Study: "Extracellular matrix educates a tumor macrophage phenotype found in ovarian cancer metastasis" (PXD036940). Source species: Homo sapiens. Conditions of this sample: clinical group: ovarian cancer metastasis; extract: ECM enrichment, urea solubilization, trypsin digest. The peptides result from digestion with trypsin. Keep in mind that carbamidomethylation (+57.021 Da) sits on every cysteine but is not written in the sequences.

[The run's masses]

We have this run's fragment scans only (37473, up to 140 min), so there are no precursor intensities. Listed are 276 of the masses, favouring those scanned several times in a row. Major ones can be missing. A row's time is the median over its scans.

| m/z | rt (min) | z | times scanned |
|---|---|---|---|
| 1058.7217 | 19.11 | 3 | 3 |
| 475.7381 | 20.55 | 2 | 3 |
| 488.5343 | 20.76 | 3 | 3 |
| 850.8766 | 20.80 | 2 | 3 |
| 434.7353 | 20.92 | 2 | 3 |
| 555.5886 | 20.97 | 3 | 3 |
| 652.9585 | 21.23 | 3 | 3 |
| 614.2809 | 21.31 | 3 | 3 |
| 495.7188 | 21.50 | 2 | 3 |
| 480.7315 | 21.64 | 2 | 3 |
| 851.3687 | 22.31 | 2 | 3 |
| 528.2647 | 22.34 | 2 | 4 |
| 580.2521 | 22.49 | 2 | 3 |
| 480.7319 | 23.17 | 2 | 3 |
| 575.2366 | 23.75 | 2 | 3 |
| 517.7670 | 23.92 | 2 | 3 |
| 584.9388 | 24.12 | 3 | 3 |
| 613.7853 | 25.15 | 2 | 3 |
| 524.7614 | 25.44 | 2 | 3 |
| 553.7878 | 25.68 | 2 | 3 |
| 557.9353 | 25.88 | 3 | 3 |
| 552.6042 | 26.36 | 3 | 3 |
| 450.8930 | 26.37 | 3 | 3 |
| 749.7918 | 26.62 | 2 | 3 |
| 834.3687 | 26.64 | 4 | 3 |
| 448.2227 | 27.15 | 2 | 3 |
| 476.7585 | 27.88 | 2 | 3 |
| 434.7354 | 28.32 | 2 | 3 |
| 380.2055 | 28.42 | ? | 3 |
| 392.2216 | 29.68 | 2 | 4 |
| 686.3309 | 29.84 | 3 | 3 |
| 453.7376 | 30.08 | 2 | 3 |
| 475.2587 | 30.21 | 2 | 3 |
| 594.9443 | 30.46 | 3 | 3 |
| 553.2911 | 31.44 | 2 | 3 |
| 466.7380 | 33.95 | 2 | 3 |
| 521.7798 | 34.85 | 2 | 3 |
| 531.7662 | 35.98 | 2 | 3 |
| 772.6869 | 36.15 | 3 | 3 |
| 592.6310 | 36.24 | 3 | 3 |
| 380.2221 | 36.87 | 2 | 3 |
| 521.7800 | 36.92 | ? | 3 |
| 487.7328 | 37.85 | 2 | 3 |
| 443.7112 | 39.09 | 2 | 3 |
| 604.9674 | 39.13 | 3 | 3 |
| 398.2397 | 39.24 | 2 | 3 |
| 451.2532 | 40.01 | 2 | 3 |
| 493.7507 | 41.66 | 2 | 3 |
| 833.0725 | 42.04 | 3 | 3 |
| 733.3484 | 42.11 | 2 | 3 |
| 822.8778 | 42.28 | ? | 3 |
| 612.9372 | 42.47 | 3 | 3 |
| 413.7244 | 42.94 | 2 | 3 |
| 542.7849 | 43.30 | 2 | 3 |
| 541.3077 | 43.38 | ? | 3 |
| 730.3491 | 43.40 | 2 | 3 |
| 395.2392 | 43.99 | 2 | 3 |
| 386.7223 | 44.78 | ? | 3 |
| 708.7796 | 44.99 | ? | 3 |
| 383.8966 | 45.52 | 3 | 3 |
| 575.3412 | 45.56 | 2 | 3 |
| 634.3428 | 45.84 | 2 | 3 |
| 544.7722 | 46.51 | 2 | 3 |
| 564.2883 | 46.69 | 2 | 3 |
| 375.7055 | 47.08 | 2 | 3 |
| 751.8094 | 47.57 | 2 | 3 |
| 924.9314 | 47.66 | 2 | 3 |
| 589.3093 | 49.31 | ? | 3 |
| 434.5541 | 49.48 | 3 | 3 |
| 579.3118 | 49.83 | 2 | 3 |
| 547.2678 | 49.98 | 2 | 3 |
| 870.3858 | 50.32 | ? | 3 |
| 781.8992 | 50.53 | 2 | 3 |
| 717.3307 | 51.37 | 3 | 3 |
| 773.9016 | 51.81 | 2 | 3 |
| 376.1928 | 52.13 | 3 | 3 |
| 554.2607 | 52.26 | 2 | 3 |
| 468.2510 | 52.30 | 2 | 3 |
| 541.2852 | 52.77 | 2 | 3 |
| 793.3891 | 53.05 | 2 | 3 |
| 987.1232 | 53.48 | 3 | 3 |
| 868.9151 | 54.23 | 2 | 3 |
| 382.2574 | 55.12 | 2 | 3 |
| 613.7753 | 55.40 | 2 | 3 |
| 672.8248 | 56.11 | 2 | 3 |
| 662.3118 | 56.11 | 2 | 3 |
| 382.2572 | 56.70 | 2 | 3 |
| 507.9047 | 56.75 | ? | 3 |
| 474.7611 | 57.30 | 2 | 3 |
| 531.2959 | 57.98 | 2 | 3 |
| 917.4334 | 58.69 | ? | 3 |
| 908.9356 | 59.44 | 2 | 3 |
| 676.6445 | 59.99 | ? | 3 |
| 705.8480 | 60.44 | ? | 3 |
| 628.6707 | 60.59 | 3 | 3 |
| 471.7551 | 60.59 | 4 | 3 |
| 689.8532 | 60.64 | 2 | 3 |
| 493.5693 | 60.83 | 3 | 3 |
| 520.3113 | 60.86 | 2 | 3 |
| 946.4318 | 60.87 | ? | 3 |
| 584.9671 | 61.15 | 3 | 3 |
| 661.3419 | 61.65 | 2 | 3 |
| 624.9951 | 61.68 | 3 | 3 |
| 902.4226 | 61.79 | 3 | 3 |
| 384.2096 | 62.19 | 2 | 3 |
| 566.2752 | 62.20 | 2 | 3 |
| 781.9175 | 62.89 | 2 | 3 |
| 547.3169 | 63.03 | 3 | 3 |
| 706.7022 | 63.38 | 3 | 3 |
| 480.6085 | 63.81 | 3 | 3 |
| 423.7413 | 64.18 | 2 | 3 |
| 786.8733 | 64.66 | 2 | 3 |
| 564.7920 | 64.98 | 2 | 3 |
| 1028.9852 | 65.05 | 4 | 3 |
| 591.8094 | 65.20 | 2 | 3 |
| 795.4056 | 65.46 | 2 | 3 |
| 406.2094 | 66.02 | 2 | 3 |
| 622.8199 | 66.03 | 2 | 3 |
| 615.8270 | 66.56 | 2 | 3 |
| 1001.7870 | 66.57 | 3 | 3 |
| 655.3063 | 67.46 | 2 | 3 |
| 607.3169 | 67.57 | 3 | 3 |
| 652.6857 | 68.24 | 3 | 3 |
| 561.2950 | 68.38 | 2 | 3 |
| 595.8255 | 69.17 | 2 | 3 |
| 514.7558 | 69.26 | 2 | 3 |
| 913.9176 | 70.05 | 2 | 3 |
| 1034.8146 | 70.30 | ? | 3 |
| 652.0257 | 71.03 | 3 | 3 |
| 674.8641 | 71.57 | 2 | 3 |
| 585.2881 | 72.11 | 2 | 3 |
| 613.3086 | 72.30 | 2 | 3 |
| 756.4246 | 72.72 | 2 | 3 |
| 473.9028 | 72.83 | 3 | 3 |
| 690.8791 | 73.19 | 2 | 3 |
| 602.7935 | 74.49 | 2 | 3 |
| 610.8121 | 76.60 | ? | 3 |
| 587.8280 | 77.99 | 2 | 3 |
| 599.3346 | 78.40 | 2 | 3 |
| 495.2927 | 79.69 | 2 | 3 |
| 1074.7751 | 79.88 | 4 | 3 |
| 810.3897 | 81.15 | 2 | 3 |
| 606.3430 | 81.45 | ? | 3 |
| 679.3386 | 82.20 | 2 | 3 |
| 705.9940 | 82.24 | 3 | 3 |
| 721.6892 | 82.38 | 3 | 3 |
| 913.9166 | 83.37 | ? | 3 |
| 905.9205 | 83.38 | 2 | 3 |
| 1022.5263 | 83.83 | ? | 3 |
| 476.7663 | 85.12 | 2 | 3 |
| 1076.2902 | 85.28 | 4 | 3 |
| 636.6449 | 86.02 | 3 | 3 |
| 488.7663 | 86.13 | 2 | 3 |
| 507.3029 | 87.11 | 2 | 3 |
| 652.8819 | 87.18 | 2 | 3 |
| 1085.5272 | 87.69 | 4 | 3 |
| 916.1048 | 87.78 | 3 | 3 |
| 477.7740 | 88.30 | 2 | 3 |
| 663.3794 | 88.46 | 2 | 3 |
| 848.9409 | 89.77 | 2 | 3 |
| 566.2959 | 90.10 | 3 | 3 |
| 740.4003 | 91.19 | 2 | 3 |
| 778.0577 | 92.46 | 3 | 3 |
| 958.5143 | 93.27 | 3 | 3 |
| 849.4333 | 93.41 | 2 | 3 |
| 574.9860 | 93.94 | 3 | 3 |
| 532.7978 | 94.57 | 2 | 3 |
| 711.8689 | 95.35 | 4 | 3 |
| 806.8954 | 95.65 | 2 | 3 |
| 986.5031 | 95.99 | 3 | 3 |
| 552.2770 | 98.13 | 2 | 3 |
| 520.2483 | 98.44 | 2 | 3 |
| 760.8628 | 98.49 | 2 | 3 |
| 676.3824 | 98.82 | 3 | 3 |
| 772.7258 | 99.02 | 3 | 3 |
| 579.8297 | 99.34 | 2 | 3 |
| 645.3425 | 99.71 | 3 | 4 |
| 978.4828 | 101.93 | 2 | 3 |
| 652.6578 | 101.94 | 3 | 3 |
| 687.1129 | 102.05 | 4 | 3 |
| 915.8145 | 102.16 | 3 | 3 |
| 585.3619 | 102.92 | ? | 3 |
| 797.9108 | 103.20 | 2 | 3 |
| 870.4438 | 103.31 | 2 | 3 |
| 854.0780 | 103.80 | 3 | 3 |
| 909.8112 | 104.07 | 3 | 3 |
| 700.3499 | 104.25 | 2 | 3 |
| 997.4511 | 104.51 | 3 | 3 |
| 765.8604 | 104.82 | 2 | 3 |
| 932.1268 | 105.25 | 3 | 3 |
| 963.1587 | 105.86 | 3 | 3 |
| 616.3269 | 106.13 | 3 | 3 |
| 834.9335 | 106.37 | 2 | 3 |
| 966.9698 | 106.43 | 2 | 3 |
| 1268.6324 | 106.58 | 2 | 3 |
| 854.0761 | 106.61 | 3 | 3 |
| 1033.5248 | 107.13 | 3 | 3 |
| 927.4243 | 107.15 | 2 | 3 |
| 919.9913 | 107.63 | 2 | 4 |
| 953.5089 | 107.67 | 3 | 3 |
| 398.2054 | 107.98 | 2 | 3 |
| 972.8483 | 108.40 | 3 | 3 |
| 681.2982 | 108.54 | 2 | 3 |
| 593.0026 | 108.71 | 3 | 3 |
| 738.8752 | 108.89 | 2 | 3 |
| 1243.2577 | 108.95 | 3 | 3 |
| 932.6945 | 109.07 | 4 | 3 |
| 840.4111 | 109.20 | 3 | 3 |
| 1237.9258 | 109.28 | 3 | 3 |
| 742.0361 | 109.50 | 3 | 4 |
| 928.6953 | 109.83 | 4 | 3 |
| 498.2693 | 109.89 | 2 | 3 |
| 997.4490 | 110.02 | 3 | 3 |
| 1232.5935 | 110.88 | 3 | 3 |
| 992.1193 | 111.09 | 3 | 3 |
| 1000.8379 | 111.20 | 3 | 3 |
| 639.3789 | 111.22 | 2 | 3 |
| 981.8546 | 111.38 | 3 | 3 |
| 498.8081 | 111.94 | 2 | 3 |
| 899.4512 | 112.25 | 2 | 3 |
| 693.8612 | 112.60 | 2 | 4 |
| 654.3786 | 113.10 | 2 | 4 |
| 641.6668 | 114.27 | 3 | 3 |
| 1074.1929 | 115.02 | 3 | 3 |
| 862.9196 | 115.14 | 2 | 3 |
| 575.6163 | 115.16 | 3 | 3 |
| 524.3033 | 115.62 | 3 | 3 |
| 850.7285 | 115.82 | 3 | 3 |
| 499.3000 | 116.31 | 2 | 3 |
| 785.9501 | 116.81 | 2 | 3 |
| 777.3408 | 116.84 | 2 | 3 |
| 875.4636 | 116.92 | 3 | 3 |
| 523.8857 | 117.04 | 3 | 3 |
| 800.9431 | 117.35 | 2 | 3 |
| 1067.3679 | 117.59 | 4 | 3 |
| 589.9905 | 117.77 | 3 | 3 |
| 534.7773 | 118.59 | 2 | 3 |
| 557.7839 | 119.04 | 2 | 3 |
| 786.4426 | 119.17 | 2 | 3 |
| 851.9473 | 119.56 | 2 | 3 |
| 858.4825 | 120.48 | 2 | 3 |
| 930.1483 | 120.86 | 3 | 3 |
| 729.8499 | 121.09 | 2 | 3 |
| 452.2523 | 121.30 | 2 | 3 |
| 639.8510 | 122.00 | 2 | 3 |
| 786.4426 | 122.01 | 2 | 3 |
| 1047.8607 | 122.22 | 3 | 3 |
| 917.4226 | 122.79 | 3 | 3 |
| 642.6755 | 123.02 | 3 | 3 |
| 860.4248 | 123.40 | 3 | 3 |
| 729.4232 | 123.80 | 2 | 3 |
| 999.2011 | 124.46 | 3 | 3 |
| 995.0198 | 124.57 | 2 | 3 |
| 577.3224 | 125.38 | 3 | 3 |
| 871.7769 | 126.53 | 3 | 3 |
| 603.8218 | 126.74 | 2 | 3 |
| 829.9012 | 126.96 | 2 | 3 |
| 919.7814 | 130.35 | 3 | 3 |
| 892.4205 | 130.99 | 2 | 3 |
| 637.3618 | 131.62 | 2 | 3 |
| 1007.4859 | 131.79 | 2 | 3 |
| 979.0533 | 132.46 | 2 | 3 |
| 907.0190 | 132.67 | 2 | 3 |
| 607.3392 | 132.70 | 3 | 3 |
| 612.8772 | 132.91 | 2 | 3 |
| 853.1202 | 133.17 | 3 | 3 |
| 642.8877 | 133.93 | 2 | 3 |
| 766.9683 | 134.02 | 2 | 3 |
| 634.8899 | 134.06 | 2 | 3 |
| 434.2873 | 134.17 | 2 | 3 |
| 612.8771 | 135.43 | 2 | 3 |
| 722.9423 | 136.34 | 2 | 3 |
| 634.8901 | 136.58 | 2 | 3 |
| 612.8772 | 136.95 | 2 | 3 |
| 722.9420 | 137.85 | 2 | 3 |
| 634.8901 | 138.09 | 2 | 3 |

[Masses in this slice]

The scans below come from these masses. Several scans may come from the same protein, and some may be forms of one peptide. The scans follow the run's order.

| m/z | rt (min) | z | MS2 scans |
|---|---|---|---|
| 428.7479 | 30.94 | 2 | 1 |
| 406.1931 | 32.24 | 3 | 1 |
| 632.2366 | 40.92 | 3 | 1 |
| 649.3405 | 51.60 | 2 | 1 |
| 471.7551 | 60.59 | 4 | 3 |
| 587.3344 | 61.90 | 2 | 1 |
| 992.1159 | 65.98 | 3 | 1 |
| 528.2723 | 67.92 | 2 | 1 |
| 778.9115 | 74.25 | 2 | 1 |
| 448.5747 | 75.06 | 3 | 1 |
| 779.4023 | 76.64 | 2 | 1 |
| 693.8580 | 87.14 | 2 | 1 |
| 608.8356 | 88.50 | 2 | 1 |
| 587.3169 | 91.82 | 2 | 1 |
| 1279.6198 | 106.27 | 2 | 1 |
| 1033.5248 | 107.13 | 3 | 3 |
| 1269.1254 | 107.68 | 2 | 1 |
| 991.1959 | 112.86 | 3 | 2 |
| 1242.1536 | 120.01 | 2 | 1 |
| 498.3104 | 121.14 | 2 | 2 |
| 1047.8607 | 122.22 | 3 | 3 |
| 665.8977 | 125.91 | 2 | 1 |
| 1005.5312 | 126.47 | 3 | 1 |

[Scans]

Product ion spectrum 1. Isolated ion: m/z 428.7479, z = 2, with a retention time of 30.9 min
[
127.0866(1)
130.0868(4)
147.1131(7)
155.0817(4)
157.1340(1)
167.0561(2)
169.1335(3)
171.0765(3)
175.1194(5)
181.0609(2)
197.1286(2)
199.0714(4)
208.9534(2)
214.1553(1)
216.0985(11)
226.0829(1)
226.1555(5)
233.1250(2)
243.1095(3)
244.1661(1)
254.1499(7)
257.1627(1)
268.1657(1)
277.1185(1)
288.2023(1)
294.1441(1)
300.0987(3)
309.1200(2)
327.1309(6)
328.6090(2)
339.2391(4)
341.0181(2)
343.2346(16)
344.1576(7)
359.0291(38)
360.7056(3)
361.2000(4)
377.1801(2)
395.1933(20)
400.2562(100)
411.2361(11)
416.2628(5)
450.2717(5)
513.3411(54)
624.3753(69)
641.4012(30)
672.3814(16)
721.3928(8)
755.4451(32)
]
What it could be:
1. TNQIGPVK (0.99)
Interpreted peaks:
[
127.0866(1) int GP-CO
130.0868(4) y1-NH3
147.1131(7) y1
155.0817(4) int GP
157.1340(1) n/a
167.0561(2) n/a
169.1335(3) int PV-CO
171.0765(3) n/a
175.1194(5) n/a
181.0609(2) n/a
197.1286(2) int PV
199.0714(4) b2-NH3
208.9534(2) n/a
214.1553(1) n/a
216.0985(11) b2
226.0829(1) n/a
226.1555(5) n/a
233.1250(2) n/a
243.1095(3) int NQ
244.1661(1) n/a
254.1499(7) int GPV
257.1627(1) n/a
268.1657(1) int IGP
277.1185(1) n/a
288.2023(1) n/a
294.1441(1) n/a
300.0987(3) n/a
309.1200(2) n/a
327.1309(6) b3-NH3
328.6090(2) n/a
339.2391(4) n/a
341.0181(2) n/a
343.2346(16) y3
344.1576(7) b3
359.0291(38) n/a
360.7056(3) n/a
361.2000(4) n/a
377.1801(2) n/a
395.1933(20) n/a
400.2562(100) y4
411.2361(11) n/a
416.2628(5) n/a
450.2717(5) n/a
513.3411(54) y5
624.3753(69) y6-NH3
641.4012(30) y6
672.3814(16) n/a
721.3928(8) n/a
755.4451(32) y7
]

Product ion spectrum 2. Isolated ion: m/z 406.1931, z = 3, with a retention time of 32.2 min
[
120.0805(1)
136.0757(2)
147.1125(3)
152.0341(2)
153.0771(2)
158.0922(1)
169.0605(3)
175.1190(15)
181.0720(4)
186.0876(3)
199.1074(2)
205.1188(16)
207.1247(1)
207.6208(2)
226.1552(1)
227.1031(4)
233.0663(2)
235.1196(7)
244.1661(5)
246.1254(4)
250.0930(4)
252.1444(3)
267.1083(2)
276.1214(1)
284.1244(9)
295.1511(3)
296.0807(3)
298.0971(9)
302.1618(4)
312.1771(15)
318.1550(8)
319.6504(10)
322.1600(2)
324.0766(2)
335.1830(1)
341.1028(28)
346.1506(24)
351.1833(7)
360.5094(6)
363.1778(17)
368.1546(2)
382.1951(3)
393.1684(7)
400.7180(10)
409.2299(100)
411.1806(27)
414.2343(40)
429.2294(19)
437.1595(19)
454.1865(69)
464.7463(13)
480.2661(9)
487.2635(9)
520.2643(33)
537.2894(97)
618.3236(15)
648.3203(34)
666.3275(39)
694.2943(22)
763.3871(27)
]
What it could be:
1. (+43.01)-HCLPEGAPHR (0.90)
Interpreted peaks:
[
120.0805(1) n/a
136.0757(2) n/a
147.1125(3) n/a
152.0341(2) n/a
153.0771(2) a1
158.0922(1) y1-NH3
169.0605(3) n/a
175.1190(15) y1
181.0720(4) b1
186.0876(3) n/a
199.1074(2) int PE-CO
205.1188(16) y3++
207.1247(1) int PH-CO
207.6208(2) n/a
226.1552(1) n/a
227.1031(4) int PE
233.0663(2) n/a
235.1196(7) int PH
244.1661(5) n/a
246.1254(4) n/a
250.0930(4) n/a
252.1444(3) n/a
267.1083(2) n/a
276.1214(1) b4++
284.1244(9) int PEG
295.1511(3) y2-NH3
296.0807(3) n/a
298.0971(9) n/a
302.1618(4) n/a
312.1771(15) y2
318.1550(8) n/a
319.6504(10) n/a
322.1600(2) n/a
324.0766(2) n/a
335.1830(1) n/a
341.1028(28) b2
346.1506(24) n/a
351.1833(7) n/a
360.5094(6) n/a
363.1778(17) int GAPH
368.1546(2) n/a
382.1951(3) y7++
393.1684(7) n/a
400.7180(10) n/a
409.2299(100) y3
411.1806(27) n/a
414.2343(40) n/a
429.2294(19) n/a
437.1595(19) n/a
454.1865(69) b3
464.7463(13) n/a
480.2661(9) y4
487.2635(9) n/a
520.2643(33) y5-NH3
537.2894(97) y5
618.3236(15) n/a
648.3203(34) y6-H2O
666.3275(39) y6
694.2943(22) n/a
763.3871(27) y7
]

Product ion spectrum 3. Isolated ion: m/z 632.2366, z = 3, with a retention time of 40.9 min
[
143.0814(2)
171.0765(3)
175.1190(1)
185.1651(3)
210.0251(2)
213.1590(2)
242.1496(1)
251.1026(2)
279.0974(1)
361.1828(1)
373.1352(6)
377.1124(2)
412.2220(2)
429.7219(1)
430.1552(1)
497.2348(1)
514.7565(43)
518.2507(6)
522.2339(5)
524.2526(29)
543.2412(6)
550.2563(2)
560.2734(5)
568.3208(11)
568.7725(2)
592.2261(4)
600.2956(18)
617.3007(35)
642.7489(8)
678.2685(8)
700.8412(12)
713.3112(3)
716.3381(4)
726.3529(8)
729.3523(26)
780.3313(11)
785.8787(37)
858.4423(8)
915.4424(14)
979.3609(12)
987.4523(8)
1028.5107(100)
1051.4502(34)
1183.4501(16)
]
What it could be:
1. CTDYATGFCCHCQSK (0.90)
Interpreted peaks:
[
143.0814(2) n/a
171.0765(3) n/a
175.1190(1) n/a
185.1651(3) n/a
210.0251(2) n/a
213.1590(2) n/a
242.1496(1) n/a
251.1026(2) n/a
279.0974(1) n/a
361.1828(1) n/a
373.1352(6) n/a
377.1124(2) b3
412.2220(2) n/a
429.7219(1) n/a
430.1552(1) n/a
497.2348(1) n/a
514.7565(43) n/a
518.2507(6) n/a
522.2339(5) y4
524.2526(29) n/a
543.2412(6) n/a
550.2563(2) n/a
560.2734(5) n/a
568.3208(11) n/a
568.7725(2) n/a
592.2261(4) y9++
600.2956(18) n/a
617.3007(35) n/a
642.7489(8) y10++
678.2685(8) y11++
700.8412(12) n/a
713.3112(3) n/a
716.3381(4) n/a
726.3529(8) n/a
729.3523(26) n/a
780.3313(11) n/a
785.8787(37) n/a
858.4423(8) n/a
915.4424(14) n/a
979.3609(12) y7
987.4523(8) n/a
1028.5107(100) n/a
1051.4502(34) n/a
1183.4501(16) y9
]

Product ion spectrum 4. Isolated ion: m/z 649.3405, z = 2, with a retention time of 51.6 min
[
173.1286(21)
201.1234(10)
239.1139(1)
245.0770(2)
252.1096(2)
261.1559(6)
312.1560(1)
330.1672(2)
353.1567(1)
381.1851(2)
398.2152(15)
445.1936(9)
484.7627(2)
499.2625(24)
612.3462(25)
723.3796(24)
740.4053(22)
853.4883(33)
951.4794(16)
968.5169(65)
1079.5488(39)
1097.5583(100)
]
What it could be:
1. SLEDLQLTHNK (0.99)
Interpreted peaks:
[
173.1286(21) a2
201.1234(10) b2
239.1139(1) int TH
245.0770(2) int ED
252.1096(2) int HN
261.1559(6) y2
312.1560(1) b3-H2O
330.1672(2) b3
353.1567(1) int THN
381.1851(2) y3-NH3
398.2152(15) y3
445.1936(9) b4
484.7627(2) y8++
499.2625(24) y4
612.3462(25) y5
723.3796(24) y6-NH3
740.4053(22) y6
853.4883(33) y7
951.4794(16) n/a
968.5169(65) y8
1079.5488(39) y9-H2O
1097.5583(100) y9
]

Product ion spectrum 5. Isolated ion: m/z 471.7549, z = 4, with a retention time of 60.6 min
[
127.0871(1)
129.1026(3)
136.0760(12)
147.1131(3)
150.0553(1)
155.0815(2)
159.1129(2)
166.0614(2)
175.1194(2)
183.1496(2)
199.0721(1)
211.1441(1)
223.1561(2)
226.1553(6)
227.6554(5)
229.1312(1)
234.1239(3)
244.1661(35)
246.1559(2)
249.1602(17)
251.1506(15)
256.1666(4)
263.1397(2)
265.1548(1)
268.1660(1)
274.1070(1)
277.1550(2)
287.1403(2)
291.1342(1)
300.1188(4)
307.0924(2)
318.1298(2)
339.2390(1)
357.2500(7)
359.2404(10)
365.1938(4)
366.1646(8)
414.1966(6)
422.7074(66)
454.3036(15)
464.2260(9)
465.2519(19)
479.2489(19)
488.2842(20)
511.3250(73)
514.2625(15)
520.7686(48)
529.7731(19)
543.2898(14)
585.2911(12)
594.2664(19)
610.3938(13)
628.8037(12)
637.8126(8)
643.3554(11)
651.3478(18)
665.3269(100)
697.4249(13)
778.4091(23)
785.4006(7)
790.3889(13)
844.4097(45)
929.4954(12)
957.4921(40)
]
What it could be:
1. LHINHNN(+0.98)LTESVGPLPK (0.90)
2. LHIN(+0.98)HNNLTESVGPLPK (0.05)
Interpreted peaks for the leading candidate:
[
127.0871(1) int GP-CO
129.1026(3) y1-H2O
136.0760(12) n/a
147.1131(3) y1
150.0553(1) n/a
155.0815(2) int GP
159.1129(2) n/a
166.0614(2) n/a
175.1194(2) n/a
183.1496(2) int PL-CO
199.0721(1) n/a
211.1441(1) int PL
223.1561(2) a2
226.1553(6) y2-H2O
227.6554(5) y4++
229.1312(1) n/a
234.1239(3) n/a
244.1661(35) y2
246.1559(2) n/a
249.1602(17) n/a
251.1506(15) b2
256.1666(4) y5++
263.1397(2) n/a
265.1548(1) n/a
268.1660(1) int GPL
274.1070(1) n/a
277.1550(2) n/a
287.1403(2) n/a
291.1342(1) n/a
300.1188(4) int TES-H2O
307.0924(2) n/a
318.1298(2) int TES
339.2390(1) y3-H2O
357.2500(7) y3
359.2404(10) n/a
365.1938(4) b6++
366.1646(8) n/a
414.1966(6) b7-NH3++
422.7074(66) b7++
454.3036(15) y4
464.2260(9) n/a
465.2519(19) n/a
479.2489(19) b8++
488.2842(20) n/a
511.3250(73) y5
514.2625(15) n/a
520.7686(48) b9-H2O++
529.7731(19) b9++
543.2898(14) n/a
585.2911(12) b10-H2O++
594.2664(19) n/a
610.3938(13) y6
628.8037(12) b11-H2O++
637.8126(8) b11++
643.3554(11) n/a
651.3478(18) n/a
665.3269(100) n/a
697.4249(13) y7
778.4091(23) n/a
785.4006(7) n/a
790.3889(13) n/a
844.4097(45) b7
929.4954(12) a8
957.4921(40) b8
]

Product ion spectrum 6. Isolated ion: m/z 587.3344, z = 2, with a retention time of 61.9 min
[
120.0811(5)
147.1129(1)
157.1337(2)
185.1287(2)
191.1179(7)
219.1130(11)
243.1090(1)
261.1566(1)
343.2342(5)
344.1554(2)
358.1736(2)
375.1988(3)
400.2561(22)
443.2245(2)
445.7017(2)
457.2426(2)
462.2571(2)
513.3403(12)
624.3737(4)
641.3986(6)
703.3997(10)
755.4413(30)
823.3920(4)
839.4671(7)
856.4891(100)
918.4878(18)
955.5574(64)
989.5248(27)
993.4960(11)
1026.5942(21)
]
Relative to scan 1, this peptide measures about 317.17 Da heavier. Recurring here: scan 1's y1, y3, y4, y5, y6 and y7.
What it could be:
1. FAVTNQIGPVK (0.99)
Interpreted peaks:
[
120.0811(5) imm. F
147.1129(1) y1
157.1337(2) n/a
185.1287(2) n/a
191.1179(7) a2
219.1130(11) b2
243.1090(1) int NQ
261.1566(1) n/a
343.2342(5) y3
344.1554(2) int TNQ
358.1736(2) n/a
375.1988(3) n/a
400.2561(22) y4
443.2245(2) int VTNQ
445.7017(2) n/a
457.2426(2) int TNQI
462.2571(2) n/a
513.3403(12) y5
624.3737(4) y6-NH3
641.3986(6) y6
703.3997(10) n/a
755.4413(30) y7
823.3920(4) n/a
839.4671(7) y8-NH3
856.4891(100) y8
918.4878(18) n/a
955.5574(64) y9
989.5248(27) n/a
993.4960(11) n/a
1026.5942(21) y10
]

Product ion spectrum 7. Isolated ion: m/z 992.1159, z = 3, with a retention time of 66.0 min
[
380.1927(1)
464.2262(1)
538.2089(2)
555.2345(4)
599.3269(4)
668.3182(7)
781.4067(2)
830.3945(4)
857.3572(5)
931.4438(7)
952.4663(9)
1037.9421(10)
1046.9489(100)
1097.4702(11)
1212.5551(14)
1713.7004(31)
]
What it could be:
1. (+43.01)-HTCILITPPANPCEDGSHTCAPAGQAR (0.35)
Interpreted peaks:
[
380.1927(1) int PPAN
464.2262(1) n/a
538.2089(2) n/a
555.2345(4) b4
599.3269(4) y6
668.3182(7) b5
781.4067(2) b6
830.3945(4) y8
857.3572(5) y16++
931.4438(7) y9
952.4663(9) n/a
1037.9421(10) y20-H2O++
1046.9489(100) y20++
1097.4702(11) y21++
1212.5551(14) y12
1713.7004(31) y16
]

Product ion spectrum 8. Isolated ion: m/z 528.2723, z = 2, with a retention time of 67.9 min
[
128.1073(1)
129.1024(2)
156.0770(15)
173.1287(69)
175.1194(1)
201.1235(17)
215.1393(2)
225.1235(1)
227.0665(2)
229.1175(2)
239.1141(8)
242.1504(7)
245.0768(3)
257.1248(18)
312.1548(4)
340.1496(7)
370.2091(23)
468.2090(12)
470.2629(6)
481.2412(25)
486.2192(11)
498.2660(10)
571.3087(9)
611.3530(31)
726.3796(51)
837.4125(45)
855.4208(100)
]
Compared with scan 4, this peptide measures about 242.14 Da lighter. Recurring here: that scan's b2. Moved by the same mass: scan 4's y3 to 156.0770 (y1 here), y4 to 257.1248 (y2 here), y5 to 370.2091 (y3 here), y6 to 498.2660 (y4 here), y7 to 611.3530 (y5 here).
What it could be:
1. SLEDLQLTH (0.99)
Interpreted peaks:
[
128.1073(1) n/a
129.1024(2) n/a
156.0770(15) y1
173.1287(69) a2
175.1194(1) n/a
201.1235(17) b2
215.1393(2) int LT
225.1235(1) n/a
227.0665(2) int ED-H2O
229.1175(2) int DL
239.1141(8) y2-H2O
242.1504(7) int LQ
245.0768(3) int ED
257.1248(18) y2
312.1548(4) b3-H2O
340.1496(7) n/a
370.2091(23) y3
468.2090(12) n/a
470.2629(6) int DLQL
481.2412(25) y4-NH3
486.2192(11) int EDLQ
498.2660(10) y4
571.3087(9) n/a
611.3530(31) y5
726.3796(51) y6
837.4125(45) y7-H2O
855.4208(100) y7
]

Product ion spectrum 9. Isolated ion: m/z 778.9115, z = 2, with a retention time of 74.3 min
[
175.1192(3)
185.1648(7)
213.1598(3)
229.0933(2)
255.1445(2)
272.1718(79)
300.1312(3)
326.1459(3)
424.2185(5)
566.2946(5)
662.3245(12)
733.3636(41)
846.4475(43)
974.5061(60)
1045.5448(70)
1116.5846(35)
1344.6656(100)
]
What it could be:
1. IVGGNAAQLAQFDPR (0.99)
Interpreted peaks:
[
175.1192(3) y1
185.1648(7) a2
213.1598(3) b2
229.0933(2) int GGN
255.1445(2) y2-NH3
272.1718(79) y2
300.1312(3) int GGNA
326.1459(3) n/a
424.2185(5) b5-NH3
566.2946(5) b7-NH3
662.3245(12) y5
733.3636(41) y6
846.4475(43) y7
974.5061(60) y8
1045.5448(70) y9
1116.5846(35) y10
1344.6656(100) y13
]

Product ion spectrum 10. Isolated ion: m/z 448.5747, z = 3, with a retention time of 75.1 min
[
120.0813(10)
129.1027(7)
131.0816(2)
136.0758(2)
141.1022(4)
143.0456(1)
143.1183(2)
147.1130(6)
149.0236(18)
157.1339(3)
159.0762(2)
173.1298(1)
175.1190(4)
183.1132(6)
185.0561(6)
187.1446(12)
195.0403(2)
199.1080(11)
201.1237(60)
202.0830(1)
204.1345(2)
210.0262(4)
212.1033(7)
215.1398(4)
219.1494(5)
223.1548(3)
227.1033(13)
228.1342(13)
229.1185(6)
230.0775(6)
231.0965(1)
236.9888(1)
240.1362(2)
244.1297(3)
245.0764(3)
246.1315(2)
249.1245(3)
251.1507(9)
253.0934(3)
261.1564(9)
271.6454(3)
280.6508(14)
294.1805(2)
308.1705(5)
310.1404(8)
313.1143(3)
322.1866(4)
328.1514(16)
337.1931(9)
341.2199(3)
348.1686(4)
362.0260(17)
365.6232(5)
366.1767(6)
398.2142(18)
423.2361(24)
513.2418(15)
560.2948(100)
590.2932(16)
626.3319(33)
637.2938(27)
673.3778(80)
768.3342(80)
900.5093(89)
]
What it could be:
1. DNTINLIHTFR (0.99)
Interpreted peaks:
[
120.0813(10) imm. F
129.1027(7) n/a
131.0816(2) n/a
136.0758(2) n/a
141.1022(4) n/a
143.0456(1) n/a
143.1183(2) n/a
147.1130(6) n/a
149.0236(18) n/a
157.1339(3) n/a
159.0762(2) n/a
173.1298(1) n/a
175.1190(4) y1
183.1132(6) n/a
185.0561(6) n/a
187.1446(12) int TI-CO
195.0403(2) n/a
199.1080(11) n/a
201.1237(60) n/a
202.0830(1) a2
204.1345(2) n/a
210.0262(4) n/a
212.1033(7) n/a
215.1398(4) int TI
219.1494(5) n/a
223.1548(3) int IH-CO
227.1033(13) n/a
228.1342(13) int IN
229.1185(6) n/a
230.0775(6) b2
231.0965(1) n/a
236.9888(1) n/a
240.1362(2) n/a
244.1297(3) n/a
245.0764(3) n/a
246.1315(2) n/a
249.1245(3) int TF
251.1507(9) int IH
253.0934(3) n/a
261.1564(9) n/a
271.6454(3) y4-H2O++
280.6508(14) y4++
294.1805(2) n/a
308.1705(5) n/a
310.1404(8) n/a
313.1143(3) b3-H2O
322.1866(4) y2
328.1514(16) n/a
337.1931(9) y5++
341.2199(3) int INL
348.1686(4) n/a
362.0260(17) n/a
365.6232(5) n/a
366.1767(6) n/a
398.2142(18) n/a
423.2361(24) y3
513.2418(15) n/a
560.2948(100) y4
590.2932(16) n/a
626.3319(33) n/a
637.2938(27) n/a
673.3778(80) y5
768.3342(80) n/a
900.5093(89) y7
]

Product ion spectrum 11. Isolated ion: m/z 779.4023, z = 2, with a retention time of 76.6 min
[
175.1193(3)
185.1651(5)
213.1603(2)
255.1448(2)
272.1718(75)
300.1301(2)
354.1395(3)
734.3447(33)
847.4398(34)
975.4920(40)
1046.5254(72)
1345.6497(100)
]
Against scan 9, the neutral mass is about 0.98 Da heavier. Recurring here: that scan's b2, y1 and y2. Moved by the same mass: scan 9's y6 to 734.3447, y7 to 847.4398, y8 to 975.4920, y9 to 1046.5254, y13 to 1345.6497.
What it could be:
1. IVGGNAAQLAQ(+0.98)FDPR (0.95)
Interpreted peaks:
[
175.1193(3) y1
185.1651(5) a2
213.1603(2) b2
255.1448(2) y2-NH3
272.1718(75) y2
300.1301(2) int GGNA
354.1395(3) n/a
734.3447(33) y6
847.4398(34) y7
975.4920(40) y8
1046.5254(72) y9
1345.6497(100) y13
]

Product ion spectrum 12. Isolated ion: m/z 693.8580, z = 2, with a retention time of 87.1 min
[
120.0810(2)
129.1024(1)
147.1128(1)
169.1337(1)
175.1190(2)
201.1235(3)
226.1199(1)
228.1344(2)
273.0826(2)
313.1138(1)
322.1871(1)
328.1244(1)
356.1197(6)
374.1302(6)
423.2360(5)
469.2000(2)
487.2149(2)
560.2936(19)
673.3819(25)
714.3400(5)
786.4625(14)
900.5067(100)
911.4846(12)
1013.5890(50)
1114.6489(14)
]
Against scan 10, this peptide measures about 43.00 Da heavier. The peaks in common include that scan's y1, y2, y3, y4, y5 and y7. Shifted by that mass: that scan's b2 to 273.0826.
What it could be:
1. (+43.01)-DNTINLIHTFR (0.85)
Interpreted peaks:
[
120.0810(2) imm. F
129.1024(1) n/a
147.1128(1) n/a
169.1337(1) n/a
175.1190(2) y1
201.1235(3) n/a
226.1199(1) n/a
228.1344(2) int IN
273.0826(2) b2
313.1138(1) n/a
322.1871(1) y2
328.1244(1) n/a
356.1197(6) b3-H2O
374.1302(6) b3
423.2360(5) y3
469.2000(2) b4-H2O
487.2149(2) b4
560.2936(19) y4
673.3819(25) y5
714.3400(5) b6
786.4625(14) y6
900.5067(100) y7
911.4846(12) n/a
1013.5890(50) y8
1114.6489(14) n/a
]

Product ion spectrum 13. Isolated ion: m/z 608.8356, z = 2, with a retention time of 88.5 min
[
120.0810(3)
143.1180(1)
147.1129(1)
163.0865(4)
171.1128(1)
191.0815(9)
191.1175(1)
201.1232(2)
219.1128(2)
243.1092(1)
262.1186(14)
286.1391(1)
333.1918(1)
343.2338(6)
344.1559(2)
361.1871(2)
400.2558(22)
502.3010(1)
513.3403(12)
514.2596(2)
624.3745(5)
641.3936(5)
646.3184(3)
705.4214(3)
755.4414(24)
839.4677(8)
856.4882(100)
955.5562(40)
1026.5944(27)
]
Against scan 6, this peptide measures about 43.00 Da heavier. Shared peaks include that scan's y3, y4, y5, y6, y7, y8, y9 and y10. Shifted by that mass: scan 6's b2 to 262.1186.
What it could be:
1. (+43.01)-FAVTNQIGPVK (0.80)
Interpreted peaks:
[
120.0810(3) imm. F
143.1180(1) int AV-CO
147.1129(1) y1
163.0865(4) a1
171.1128(1) int AV
191.0815(9) b1
191.1175(1) n/a
201.1232(2) int VT
219.1128(2) n/a
243.1092(1) int NQ
262.1186(14) b2
286.1391(1) n/a
333.1918(1) a3
343.2338(6) y3
344.1559(2) int TNQ
361.1871(2) b3
400.2558(22) y4
502.3010(1) n/a
513.3403(12) y5
514.2596(2) n/a
624.3745(5) y6-NH3
641.3936(5) y6
646.3184(3) n/a
705.4214(3) n/a
755.4414(24) y7
839.4677(8) y8-NH3
856.4882(100) y8
955.5562(40) y9
1026.5944(27) y10
]

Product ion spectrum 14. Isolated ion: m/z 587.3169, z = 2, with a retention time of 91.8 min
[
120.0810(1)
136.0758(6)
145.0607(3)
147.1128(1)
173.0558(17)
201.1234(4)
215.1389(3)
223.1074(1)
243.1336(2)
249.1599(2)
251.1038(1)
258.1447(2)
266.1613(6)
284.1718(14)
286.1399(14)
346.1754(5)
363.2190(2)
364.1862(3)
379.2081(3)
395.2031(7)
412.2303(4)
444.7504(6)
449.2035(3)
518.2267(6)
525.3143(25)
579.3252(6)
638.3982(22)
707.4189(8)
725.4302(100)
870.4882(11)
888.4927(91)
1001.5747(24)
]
What it could be:
1. (+43.01)-ELYSILQHK (0.90)
Interpreted peaks:
[
120.0810(1) n/a
136.0758(6) imm. Y
145.0607(3) a1
147.1128(1) y1
173.0558(17) b1
201.1234(4) int SI
215.1389(3) n/a
223.1074(1) int YS-CO
243.1336(2) n/a
249.1599(2) n/a
251.1038(1) int YS
258.1447(2) a2
266.1613(6) y2-H2O
284.1718(14) y2
286.1399(14) b2
346.1754(5) int LYS-H2O
363.2190(2) y6++
364.1862(3) int LYS
379.2081(3) int LQH
395.2031(7) y3-NH3
412.2303(4) y3
444.7504(6) y7++
449.2035(3) b3
518.2267(6) b4-H2O
525.3143(25) y4
579.3252(6) n/a
638.3982(22) y5
707.4189(8) y6-H2O
725.4302(100) y6
870.4882(11) y7-H2O
888.4927(91) y7
1001.5747(24) y8
]

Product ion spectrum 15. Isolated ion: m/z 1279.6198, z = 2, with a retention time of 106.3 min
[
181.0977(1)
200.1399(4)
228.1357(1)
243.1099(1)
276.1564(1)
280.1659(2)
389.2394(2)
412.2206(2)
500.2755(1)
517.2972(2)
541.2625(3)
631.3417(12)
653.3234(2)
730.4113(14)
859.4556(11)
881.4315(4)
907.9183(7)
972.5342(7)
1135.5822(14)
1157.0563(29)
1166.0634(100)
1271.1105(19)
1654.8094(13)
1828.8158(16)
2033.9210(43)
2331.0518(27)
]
What it could be:
1. NIPTVNENLENYYLEVNQLEK + a sodium ion in place of a proton (+21.982 Da) (site open) (0.90)
Interpreted peaks:
[
181.0977(1) n/a
200.1399(4) a2
228.1357(1) b2
243.1099(1) int NQ
276.1564(1) y2
280.1659(2) n/a
389.2394(2) y3
412.2206(2) int PTVN
500.2755(1) y4-NH3
517.2972(2) y4
541.2625(3) n/a
631.3417(12) y5
653.3234(2) n/a
730.4113(14) y6
859.4556(11) y7
881.4315(4) n/a
907.9183(7) n/a
972.5342(7) y8
1135.5822(14) y9
1157.0563(29) y19-H2O++
1166.0634(100) y19++
1271.1105(19) precursor-NH3++
1654.8094(13) y13
1828.8158(16) b15
2033.9210(43) y16
2331.0518(27) n/a
]

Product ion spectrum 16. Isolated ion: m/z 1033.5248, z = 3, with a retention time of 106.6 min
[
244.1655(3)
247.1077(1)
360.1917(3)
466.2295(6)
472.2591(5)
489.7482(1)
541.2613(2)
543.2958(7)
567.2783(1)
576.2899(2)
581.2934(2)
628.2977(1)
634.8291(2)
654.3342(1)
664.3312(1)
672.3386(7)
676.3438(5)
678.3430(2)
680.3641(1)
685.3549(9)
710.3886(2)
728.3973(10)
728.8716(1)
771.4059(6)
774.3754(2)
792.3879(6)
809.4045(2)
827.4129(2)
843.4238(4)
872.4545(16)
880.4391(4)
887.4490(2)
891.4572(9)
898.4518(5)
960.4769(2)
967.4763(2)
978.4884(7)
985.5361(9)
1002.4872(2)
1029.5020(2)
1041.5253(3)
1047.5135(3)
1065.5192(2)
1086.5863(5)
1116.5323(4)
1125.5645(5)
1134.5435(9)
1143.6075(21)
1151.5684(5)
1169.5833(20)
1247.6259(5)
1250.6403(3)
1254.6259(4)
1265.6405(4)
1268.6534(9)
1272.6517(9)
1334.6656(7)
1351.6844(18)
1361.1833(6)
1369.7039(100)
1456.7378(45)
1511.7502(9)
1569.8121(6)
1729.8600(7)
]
What it could be:
1. YTLPPGVDPTQVSSSLSPEGTLTVEAPMPK (0.99)
Interpreted peaks:
[
244.1655(3) y2
247.1077(1) b2-H2O
360.1917(3) b3-H2O
466.2295(6) int PPGVD
472.2591(5) y4
489.7482(1) n/a
541.2613(2) n/a
543.2958(7) y5
567.2783(1) int PGVDPT
576.2899(2) n/a
581.2934(2) n/a
628.2977(1) n/a
634.8291(2) n/a
654.3342(1) y6-H2O
664.3312(1) n/a
672.3386(7) y6
676.3438(5) y13-H2O++
678.3430(2) n/a
680.3641(1) n/a
685.3549(9) y13++
710.3886(2) b7-H2O
728.3973(10) b7
728.8716(1) y14++
771.4059(6) y7
774.3754(2) n/a
792.3879(6) n/a
809.4045(2) n/a
827.4129(2) n/a
843.4238(4) b8
872.4545(16) y8
880.4391(4) n/a
887.4490(2) n/a
891.4572(9) n/a
898.4518(5) n/a
960.4769(2) n/a
967.4763(2) n/a
978.4884(7) n/a
985.5361(9) y9
1002.4872(2) n/a
1029.5020(2) n/a
1041.5253(3) b10
1047.5135(3) n/a
1065.5192(2) n/a
1086.5863(5) y10
1116.5323(4) n/a
1125.5645(5) n/a
1134.5435(9) n/a
1143.6075(21) y11
1151.5684(5) b11-H2O
1169.5833(20) b11
1247.6259(5) n/a
1250.6403(3) b12-H2O
1254.6259(4) n/a
1265.6405(4) n/a
1268.6534(9) b12
1272.6517(9) y12
1334.6656(7) n/a
1351.6844(18) y13-H2O
1361.1833(6) y27++
1369.7039(100) y13
1456.7378(45) y14
1511.7502(9) b15-H2O
1569.8121(6) y15
1729.8600(7) b17
]

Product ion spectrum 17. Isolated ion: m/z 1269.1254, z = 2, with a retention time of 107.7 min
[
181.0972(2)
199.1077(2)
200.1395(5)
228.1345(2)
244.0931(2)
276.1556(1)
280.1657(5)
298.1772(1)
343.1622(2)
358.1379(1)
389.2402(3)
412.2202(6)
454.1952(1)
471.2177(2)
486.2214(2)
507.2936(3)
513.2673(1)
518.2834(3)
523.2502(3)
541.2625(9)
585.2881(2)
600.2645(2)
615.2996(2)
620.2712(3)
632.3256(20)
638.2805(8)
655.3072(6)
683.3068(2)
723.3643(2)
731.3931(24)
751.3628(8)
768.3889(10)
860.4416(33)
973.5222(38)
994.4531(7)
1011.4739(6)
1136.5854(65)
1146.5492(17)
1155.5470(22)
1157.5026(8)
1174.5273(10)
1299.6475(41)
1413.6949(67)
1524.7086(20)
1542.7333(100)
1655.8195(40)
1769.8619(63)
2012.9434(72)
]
Against scan 15, the neutral mass is about 20.99 Da lighter. The peaks in common include scan 15's b2, y2 and y3. Shifted by that mass: that scan's y16 to 2012.9434.
What it could be:
1. NIPTVNENLENYYLEVNQ(+0.98)LEK (0.90)
2. NIPTVNENLENYYLEVN(+0.98)QLEK (0.05)
Interpreted peaks for the leading candidate:
[
181.0972(2) int PT-H2O
199.1077(2) int PT
200.1395(5) a2
228.1345(2) b2
244.0931(2) int NE
276.1556(1) y2
280.1657(5) int PTV-H2O
298.1772(1) int PTV
343.1622(2) int VNE
358.1379(1) int NEN
389.2402(3) y3
412.2202(6) int PTVN
454.1952(1) n/a
471.2177(2) int NENL
486.2214(2) int ENLE
507.2936(3) b5-H2O
513.2673(1) n/a
518.2834(3) y4
523.2502(3) n/a
541.2625(9) int PTVNE
585.2881(2) n/a
600.2645(2) n/a
615.2996(2) y5-NH3
620.2712(3) n/a
632.3256(20) y5
638.2805(8) n/a
655.3072(6) int PTVNEN
683.3068(2) n/a
723.3643(2) n/a
731.3931(24) y6
751.3628(8) b7-NH3
768.3889(10) b7
860.4416(33) y7
973.5222(38) y8
994.4531(7) n/a
1011.4739(6) n/a
1136.5854(65) y9
1146.5492(17) y19-H2O++
1155.5470(22) n/a
1157.5026(8) n/a
1174.5273(10) n/a
1299.6475(41) y10
1413.6949(67) y11
1524.7086(20) n/a
1542.7333(100) y12
1655.8195(40) y13
1769.8619(63) y14
2012.9434(72) y16
]

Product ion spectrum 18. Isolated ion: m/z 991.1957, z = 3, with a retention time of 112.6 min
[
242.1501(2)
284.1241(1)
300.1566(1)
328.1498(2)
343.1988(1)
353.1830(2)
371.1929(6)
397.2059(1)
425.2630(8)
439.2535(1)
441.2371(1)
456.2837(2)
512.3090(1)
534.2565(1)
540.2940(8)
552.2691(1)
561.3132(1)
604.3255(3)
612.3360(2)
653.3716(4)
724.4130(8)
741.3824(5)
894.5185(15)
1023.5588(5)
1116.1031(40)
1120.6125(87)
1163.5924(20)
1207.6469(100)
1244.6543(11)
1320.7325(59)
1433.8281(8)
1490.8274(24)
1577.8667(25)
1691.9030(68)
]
What it could be:
1. AGLELGAEPETIVNSGLISPEGLAIDHIR (0.99)
Interpreted peaks:
[
242.1501(2) b3
284.1241(1) int PEG
300.1566(1) int GLE
328.1498(2) int PET
343.1988(1) a4
353.1830(2) b4-H2O
371.1929(6) b4
397.2059(1) int PEGL
425.2630(8) y3
439.2535(1) y8-NH3++
441.2371(1) int PETI
456.2837(2) n/a
512.3090(1) n/a
534.2565(1) n/a
540.2940(8) y4
552.2691(1) n/a
561.3132(1) n/a
604.3255(3) y11++
612.3360(2) b7
653.3716(4) y5
724.4130(8) y6
741.3824(5) b8
894.5185(15) y8
1023.5588(5) y9
1116.1031(40) y21++
1120.6125(87) y10
1163.5924(20) b12-H2O
1207.6469(100) y11
1244.6543(11) y24++
1320.7325(59) y12
1433.8281(8) y13
1490.8274(24) y14
1577.8667(25) y15
1691.9030(68) y16
]

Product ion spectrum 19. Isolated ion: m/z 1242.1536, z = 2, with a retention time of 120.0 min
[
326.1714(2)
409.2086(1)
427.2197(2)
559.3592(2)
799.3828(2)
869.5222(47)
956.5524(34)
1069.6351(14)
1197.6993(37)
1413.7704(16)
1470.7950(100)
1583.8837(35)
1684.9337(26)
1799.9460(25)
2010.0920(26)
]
What it could be:
1. VTASDPLDTLGSEGALSPGGVASLLR (0.90)
Interpreted peaks:
[
326.1714(2) int DPL
409.2086(1) n/a
427.2197(2) int PLDT
559.3592(2) y5
799.3828(2) b8
869.5222(47) y9
956.5524(34) y10
1069.6351(14) y11
1197.6993(37) y13
1413.7704(16) y15
1470.7950(100) y16
1583.8837(35) y17
1684.9337(26) y18
1799.9460(25) y19
2010.0920(26) y21
]

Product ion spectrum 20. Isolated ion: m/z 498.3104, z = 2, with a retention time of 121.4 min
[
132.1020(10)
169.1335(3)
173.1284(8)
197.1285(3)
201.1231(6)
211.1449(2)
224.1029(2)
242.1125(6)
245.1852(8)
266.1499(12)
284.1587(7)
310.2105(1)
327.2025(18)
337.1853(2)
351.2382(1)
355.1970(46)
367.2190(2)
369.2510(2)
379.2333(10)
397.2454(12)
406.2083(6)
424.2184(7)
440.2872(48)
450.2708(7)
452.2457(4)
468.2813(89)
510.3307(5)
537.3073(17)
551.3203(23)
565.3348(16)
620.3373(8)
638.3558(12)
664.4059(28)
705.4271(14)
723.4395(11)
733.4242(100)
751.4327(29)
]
What it could be:
1. LPSGLPVSLL (0.99)
Interpreted peaks:
[
132.1020(10) y1
169.1335(3) int PV-CO
173.1284(8) int SL-CO
197.1285(3) int PV
201.1231(6) int SL
211.1449(2) b2
224.1029(2) int PSG-H2O
242.1125(6) int PSG
245.1852(8) y2
266.1499(12) int PVS-H2O
284.1587(7) int PVS
310.2105(1) int LPV
327.2025(18) a4
337.1853(2) b4-H2O
351.2382(1) n/a
355.1970(46) b4
367.2190(2) n/a
369.2510(2) n/a
379.2333(10) n/a
397.2454(12) int LPVS
406.2083(6) n/a
424.2184(7) n/a
440.2872(48) a5
450.2708(7) b5-H2O
452.2457(4) n/a
468.2813(89) b5
510.3307(5) y5-H2O
537.3073(17) n/a
551.3203(23) int PSGLPV
565.3348(16) b6
620.3373(8) n/a
638.3558(12) n/a
664.4059(28) b7
705.4271(14) n/a
723.4395(11) a8
733.4242(100) b8-H2O
751.4327(29) b8
]

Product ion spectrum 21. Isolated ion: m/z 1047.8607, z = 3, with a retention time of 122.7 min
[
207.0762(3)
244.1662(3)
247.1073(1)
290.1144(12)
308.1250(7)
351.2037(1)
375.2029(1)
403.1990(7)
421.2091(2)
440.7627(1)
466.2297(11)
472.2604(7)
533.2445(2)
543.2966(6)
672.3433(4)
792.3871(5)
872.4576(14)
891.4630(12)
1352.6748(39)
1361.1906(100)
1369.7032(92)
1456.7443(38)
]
What it could be:
1. (+43.01)-YTLPPGVDPTQVSSSLSPEGTLTVEAPMPK (0.40)
Interpreted peaks:
[
207.0762(3) b1
244.1662(3) y2
247.1073(1) n/a
290.1144(12) b2-H2O
308.1250(7) b2
351.2037(1) int PPGV
375.2029(1) y3
403.1990(7) b3-H2O
421.2091(2) b3
440.7627(1) n/a
466.2297(11) int PPGVD
472.2604(7) y4
533.2445(2) n/a
543.2966(6) y5
672.3433(4) b6
792.3871(5) n/a
872.4576(14) y8
891.4630(12) n/a
1352.6748(39) y13-NH3
1361.1906(100) y27++
1369.7032(92) y13
1456.7443(38) y14
]

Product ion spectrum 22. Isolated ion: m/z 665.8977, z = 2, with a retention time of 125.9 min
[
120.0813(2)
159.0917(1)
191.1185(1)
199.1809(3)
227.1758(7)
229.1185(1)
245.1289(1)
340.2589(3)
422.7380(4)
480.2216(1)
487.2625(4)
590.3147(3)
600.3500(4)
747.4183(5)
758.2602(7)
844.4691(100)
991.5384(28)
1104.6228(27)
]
What it could be:
1. LLLFPFLSPQR (0.99)
Interpreted peaks:
[
120.0813(2) imm. F
159.0917(1) n/a
191.1185(1) n/a
199.1809(3) a2
227.1758(7) b2
229.1185(1) n/a
245.1289(1) int FP
340.2589(3) b3
422.7380(4) y7++
480.2216(1) n/a
487.2625(4) y4
590.3147(3) n/a
600.3500(4) y5
747.4183(5) y6
758.2602(7) n/a
844.4691(100) y7
991.5384(28) y8
1104.6228(27) y9
]

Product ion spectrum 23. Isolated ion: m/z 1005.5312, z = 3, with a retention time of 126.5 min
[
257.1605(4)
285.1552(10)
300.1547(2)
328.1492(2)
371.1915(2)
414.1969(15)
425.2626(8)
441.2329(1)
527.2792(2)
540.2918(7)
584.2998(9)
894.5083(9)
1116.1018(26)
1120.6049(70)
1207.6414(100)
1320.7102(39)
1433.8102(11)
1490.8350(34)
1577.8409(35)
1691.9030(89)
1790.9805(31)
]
Compared with scan 18, this peptide measures about 43.01 Da heavier. The peaks in common include that scan's y10, y11, y12, y13, y14, y15, y16 and y21++. Moved by the same mass: that scan's b3 to 285.1552, b4 to 414.1969.
What it could be:
1. (+43.01)-AGLELGAEPETIVNSGLISPEGLAIDHIR (0.80)
Interpreted peaks:
[
257.1605(4) a3
285.1552(10) b3
300.1547(2) int GLE
328.1492(2) int PET
371.1915(2) int ELGA
414.1969(15) b4
425.2626(8) y3
441.2329(1) int PETI
527.2792(2) b5
540.2918(7) y4
584.2998(9) b6
894.5083(9) y8
1116.1018(26) y21++
1120.6049(70) y10
1207.6414(100) y11
1320.7102(39) y12
1433.8102(11) y13
1490.8350(34) y14
1577.8409(35) y15
1691.9030(89) y16
1790.9805(31) y17
]

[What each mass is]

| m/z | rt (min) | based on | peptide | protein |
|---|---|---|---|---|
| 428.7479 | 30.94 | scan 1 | TNQIGPVK | NID2 |
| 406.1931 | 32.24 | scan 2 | (+43.01)-HCLPEGAPHR | NID2 |
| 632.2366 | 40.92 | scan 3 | CTDYATGFCCHCQSK | NID2 |
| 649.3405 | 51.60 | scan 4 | SLEDLQLTHNK | LUM |
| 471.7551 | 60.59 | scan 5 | LHINHNN(+0.98)LTESVGPLPK (site uncertain) | LUM |
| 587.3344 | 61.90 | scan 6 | FAVTNQIGPVK | NID2 |
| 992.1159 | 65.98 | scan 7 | (+43.01)-HTCILITPPANPCEDGSHTCAPAGQAR (only a guess) | NID2, if the peptide is right |
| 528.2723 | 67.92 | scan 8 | SLEDLQLTH | LUM |
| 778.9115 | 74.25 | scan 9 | IVGGNAAQLAQFDPR | GPD1 |
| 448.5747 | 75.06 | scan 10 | DNTINLIHTFR | ARPC2 |
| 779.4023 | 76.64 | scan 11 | IVGGNAAQLAQ(+0.98)FDPR | GPD1 |
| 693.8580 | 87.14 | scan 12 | (+43.01)-DNTINLIHTFR | ARPC2 |
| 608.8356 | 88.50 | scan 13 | (+43.01)-FAVTNQIGPVK (uncertain) | NID2, if the peptide is right |
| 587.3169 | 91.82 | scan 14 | (+43.01)-ELYSILQHK | GPD1 |
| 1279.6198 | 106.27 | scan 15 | NIPTVNENLENYYLEVNQLEK with a sodium ion in place of a proton (+21.982 Da) (unlocalised) | LUM |
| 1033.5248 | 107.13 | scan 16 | YTLPPGVDPTQVSSSLSPEGTLTVEAPMPK | HSPB1 |
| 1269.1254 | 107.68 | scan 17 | NIPTVNENLENYYLEVNQ(+0.98)LEK (site uncertain) | LUM |
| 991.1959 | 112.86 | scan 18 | AGLELGAEPETIVNSGLISPEGLAIDHIR | NID2 |
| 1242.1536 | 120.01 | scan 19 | VTASDPLDTLGSEGALSPGGVASLLR | C4A (or a close relative) |
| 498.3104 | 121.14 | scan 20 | LPSGLPVSLL | LUM |
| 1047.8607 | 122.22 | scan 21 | (+43.01)-YTLPPGVDPTQVSSSLSPEGTLTVEAPMPK (only a guess) | HSPB1, if the peptide is right |
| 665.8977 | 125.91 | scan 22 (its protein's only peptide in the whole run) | LLLFPFLSPQR | PTGIS (rests on one peptide) |
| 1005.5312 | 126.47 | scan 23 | (+43.01)-AGLELGAEPETIVNSGLISPEGLAIDHIR (uncertain) | NID2, if the peptide is right |

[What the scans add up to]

- Scans 1, 2, 3, 6 and 18: 5 peptides of Nidogen-2 (NID2, Q14112). These scans cover residues 501-515, 522-531, 742-752 and 1169-1197 of its 1375 residues. Scans 7, 13 and 23 may belong here too.
- Scans 4, 5, 8, 15, 17 and 20: 5 peptides of Lumican (LUM, P51884). These scans cover residues 121-148, 199-208 and 268-288 of its 338 residues.
- Scans 9, 11 and 14: 2 peptides of Glycerol-3-phosphate dehydrogenase [NAD(+)], cytoplasmic (GPD1, P21695). These scans cover residues 21-35 and 305-313 of its 349 residues.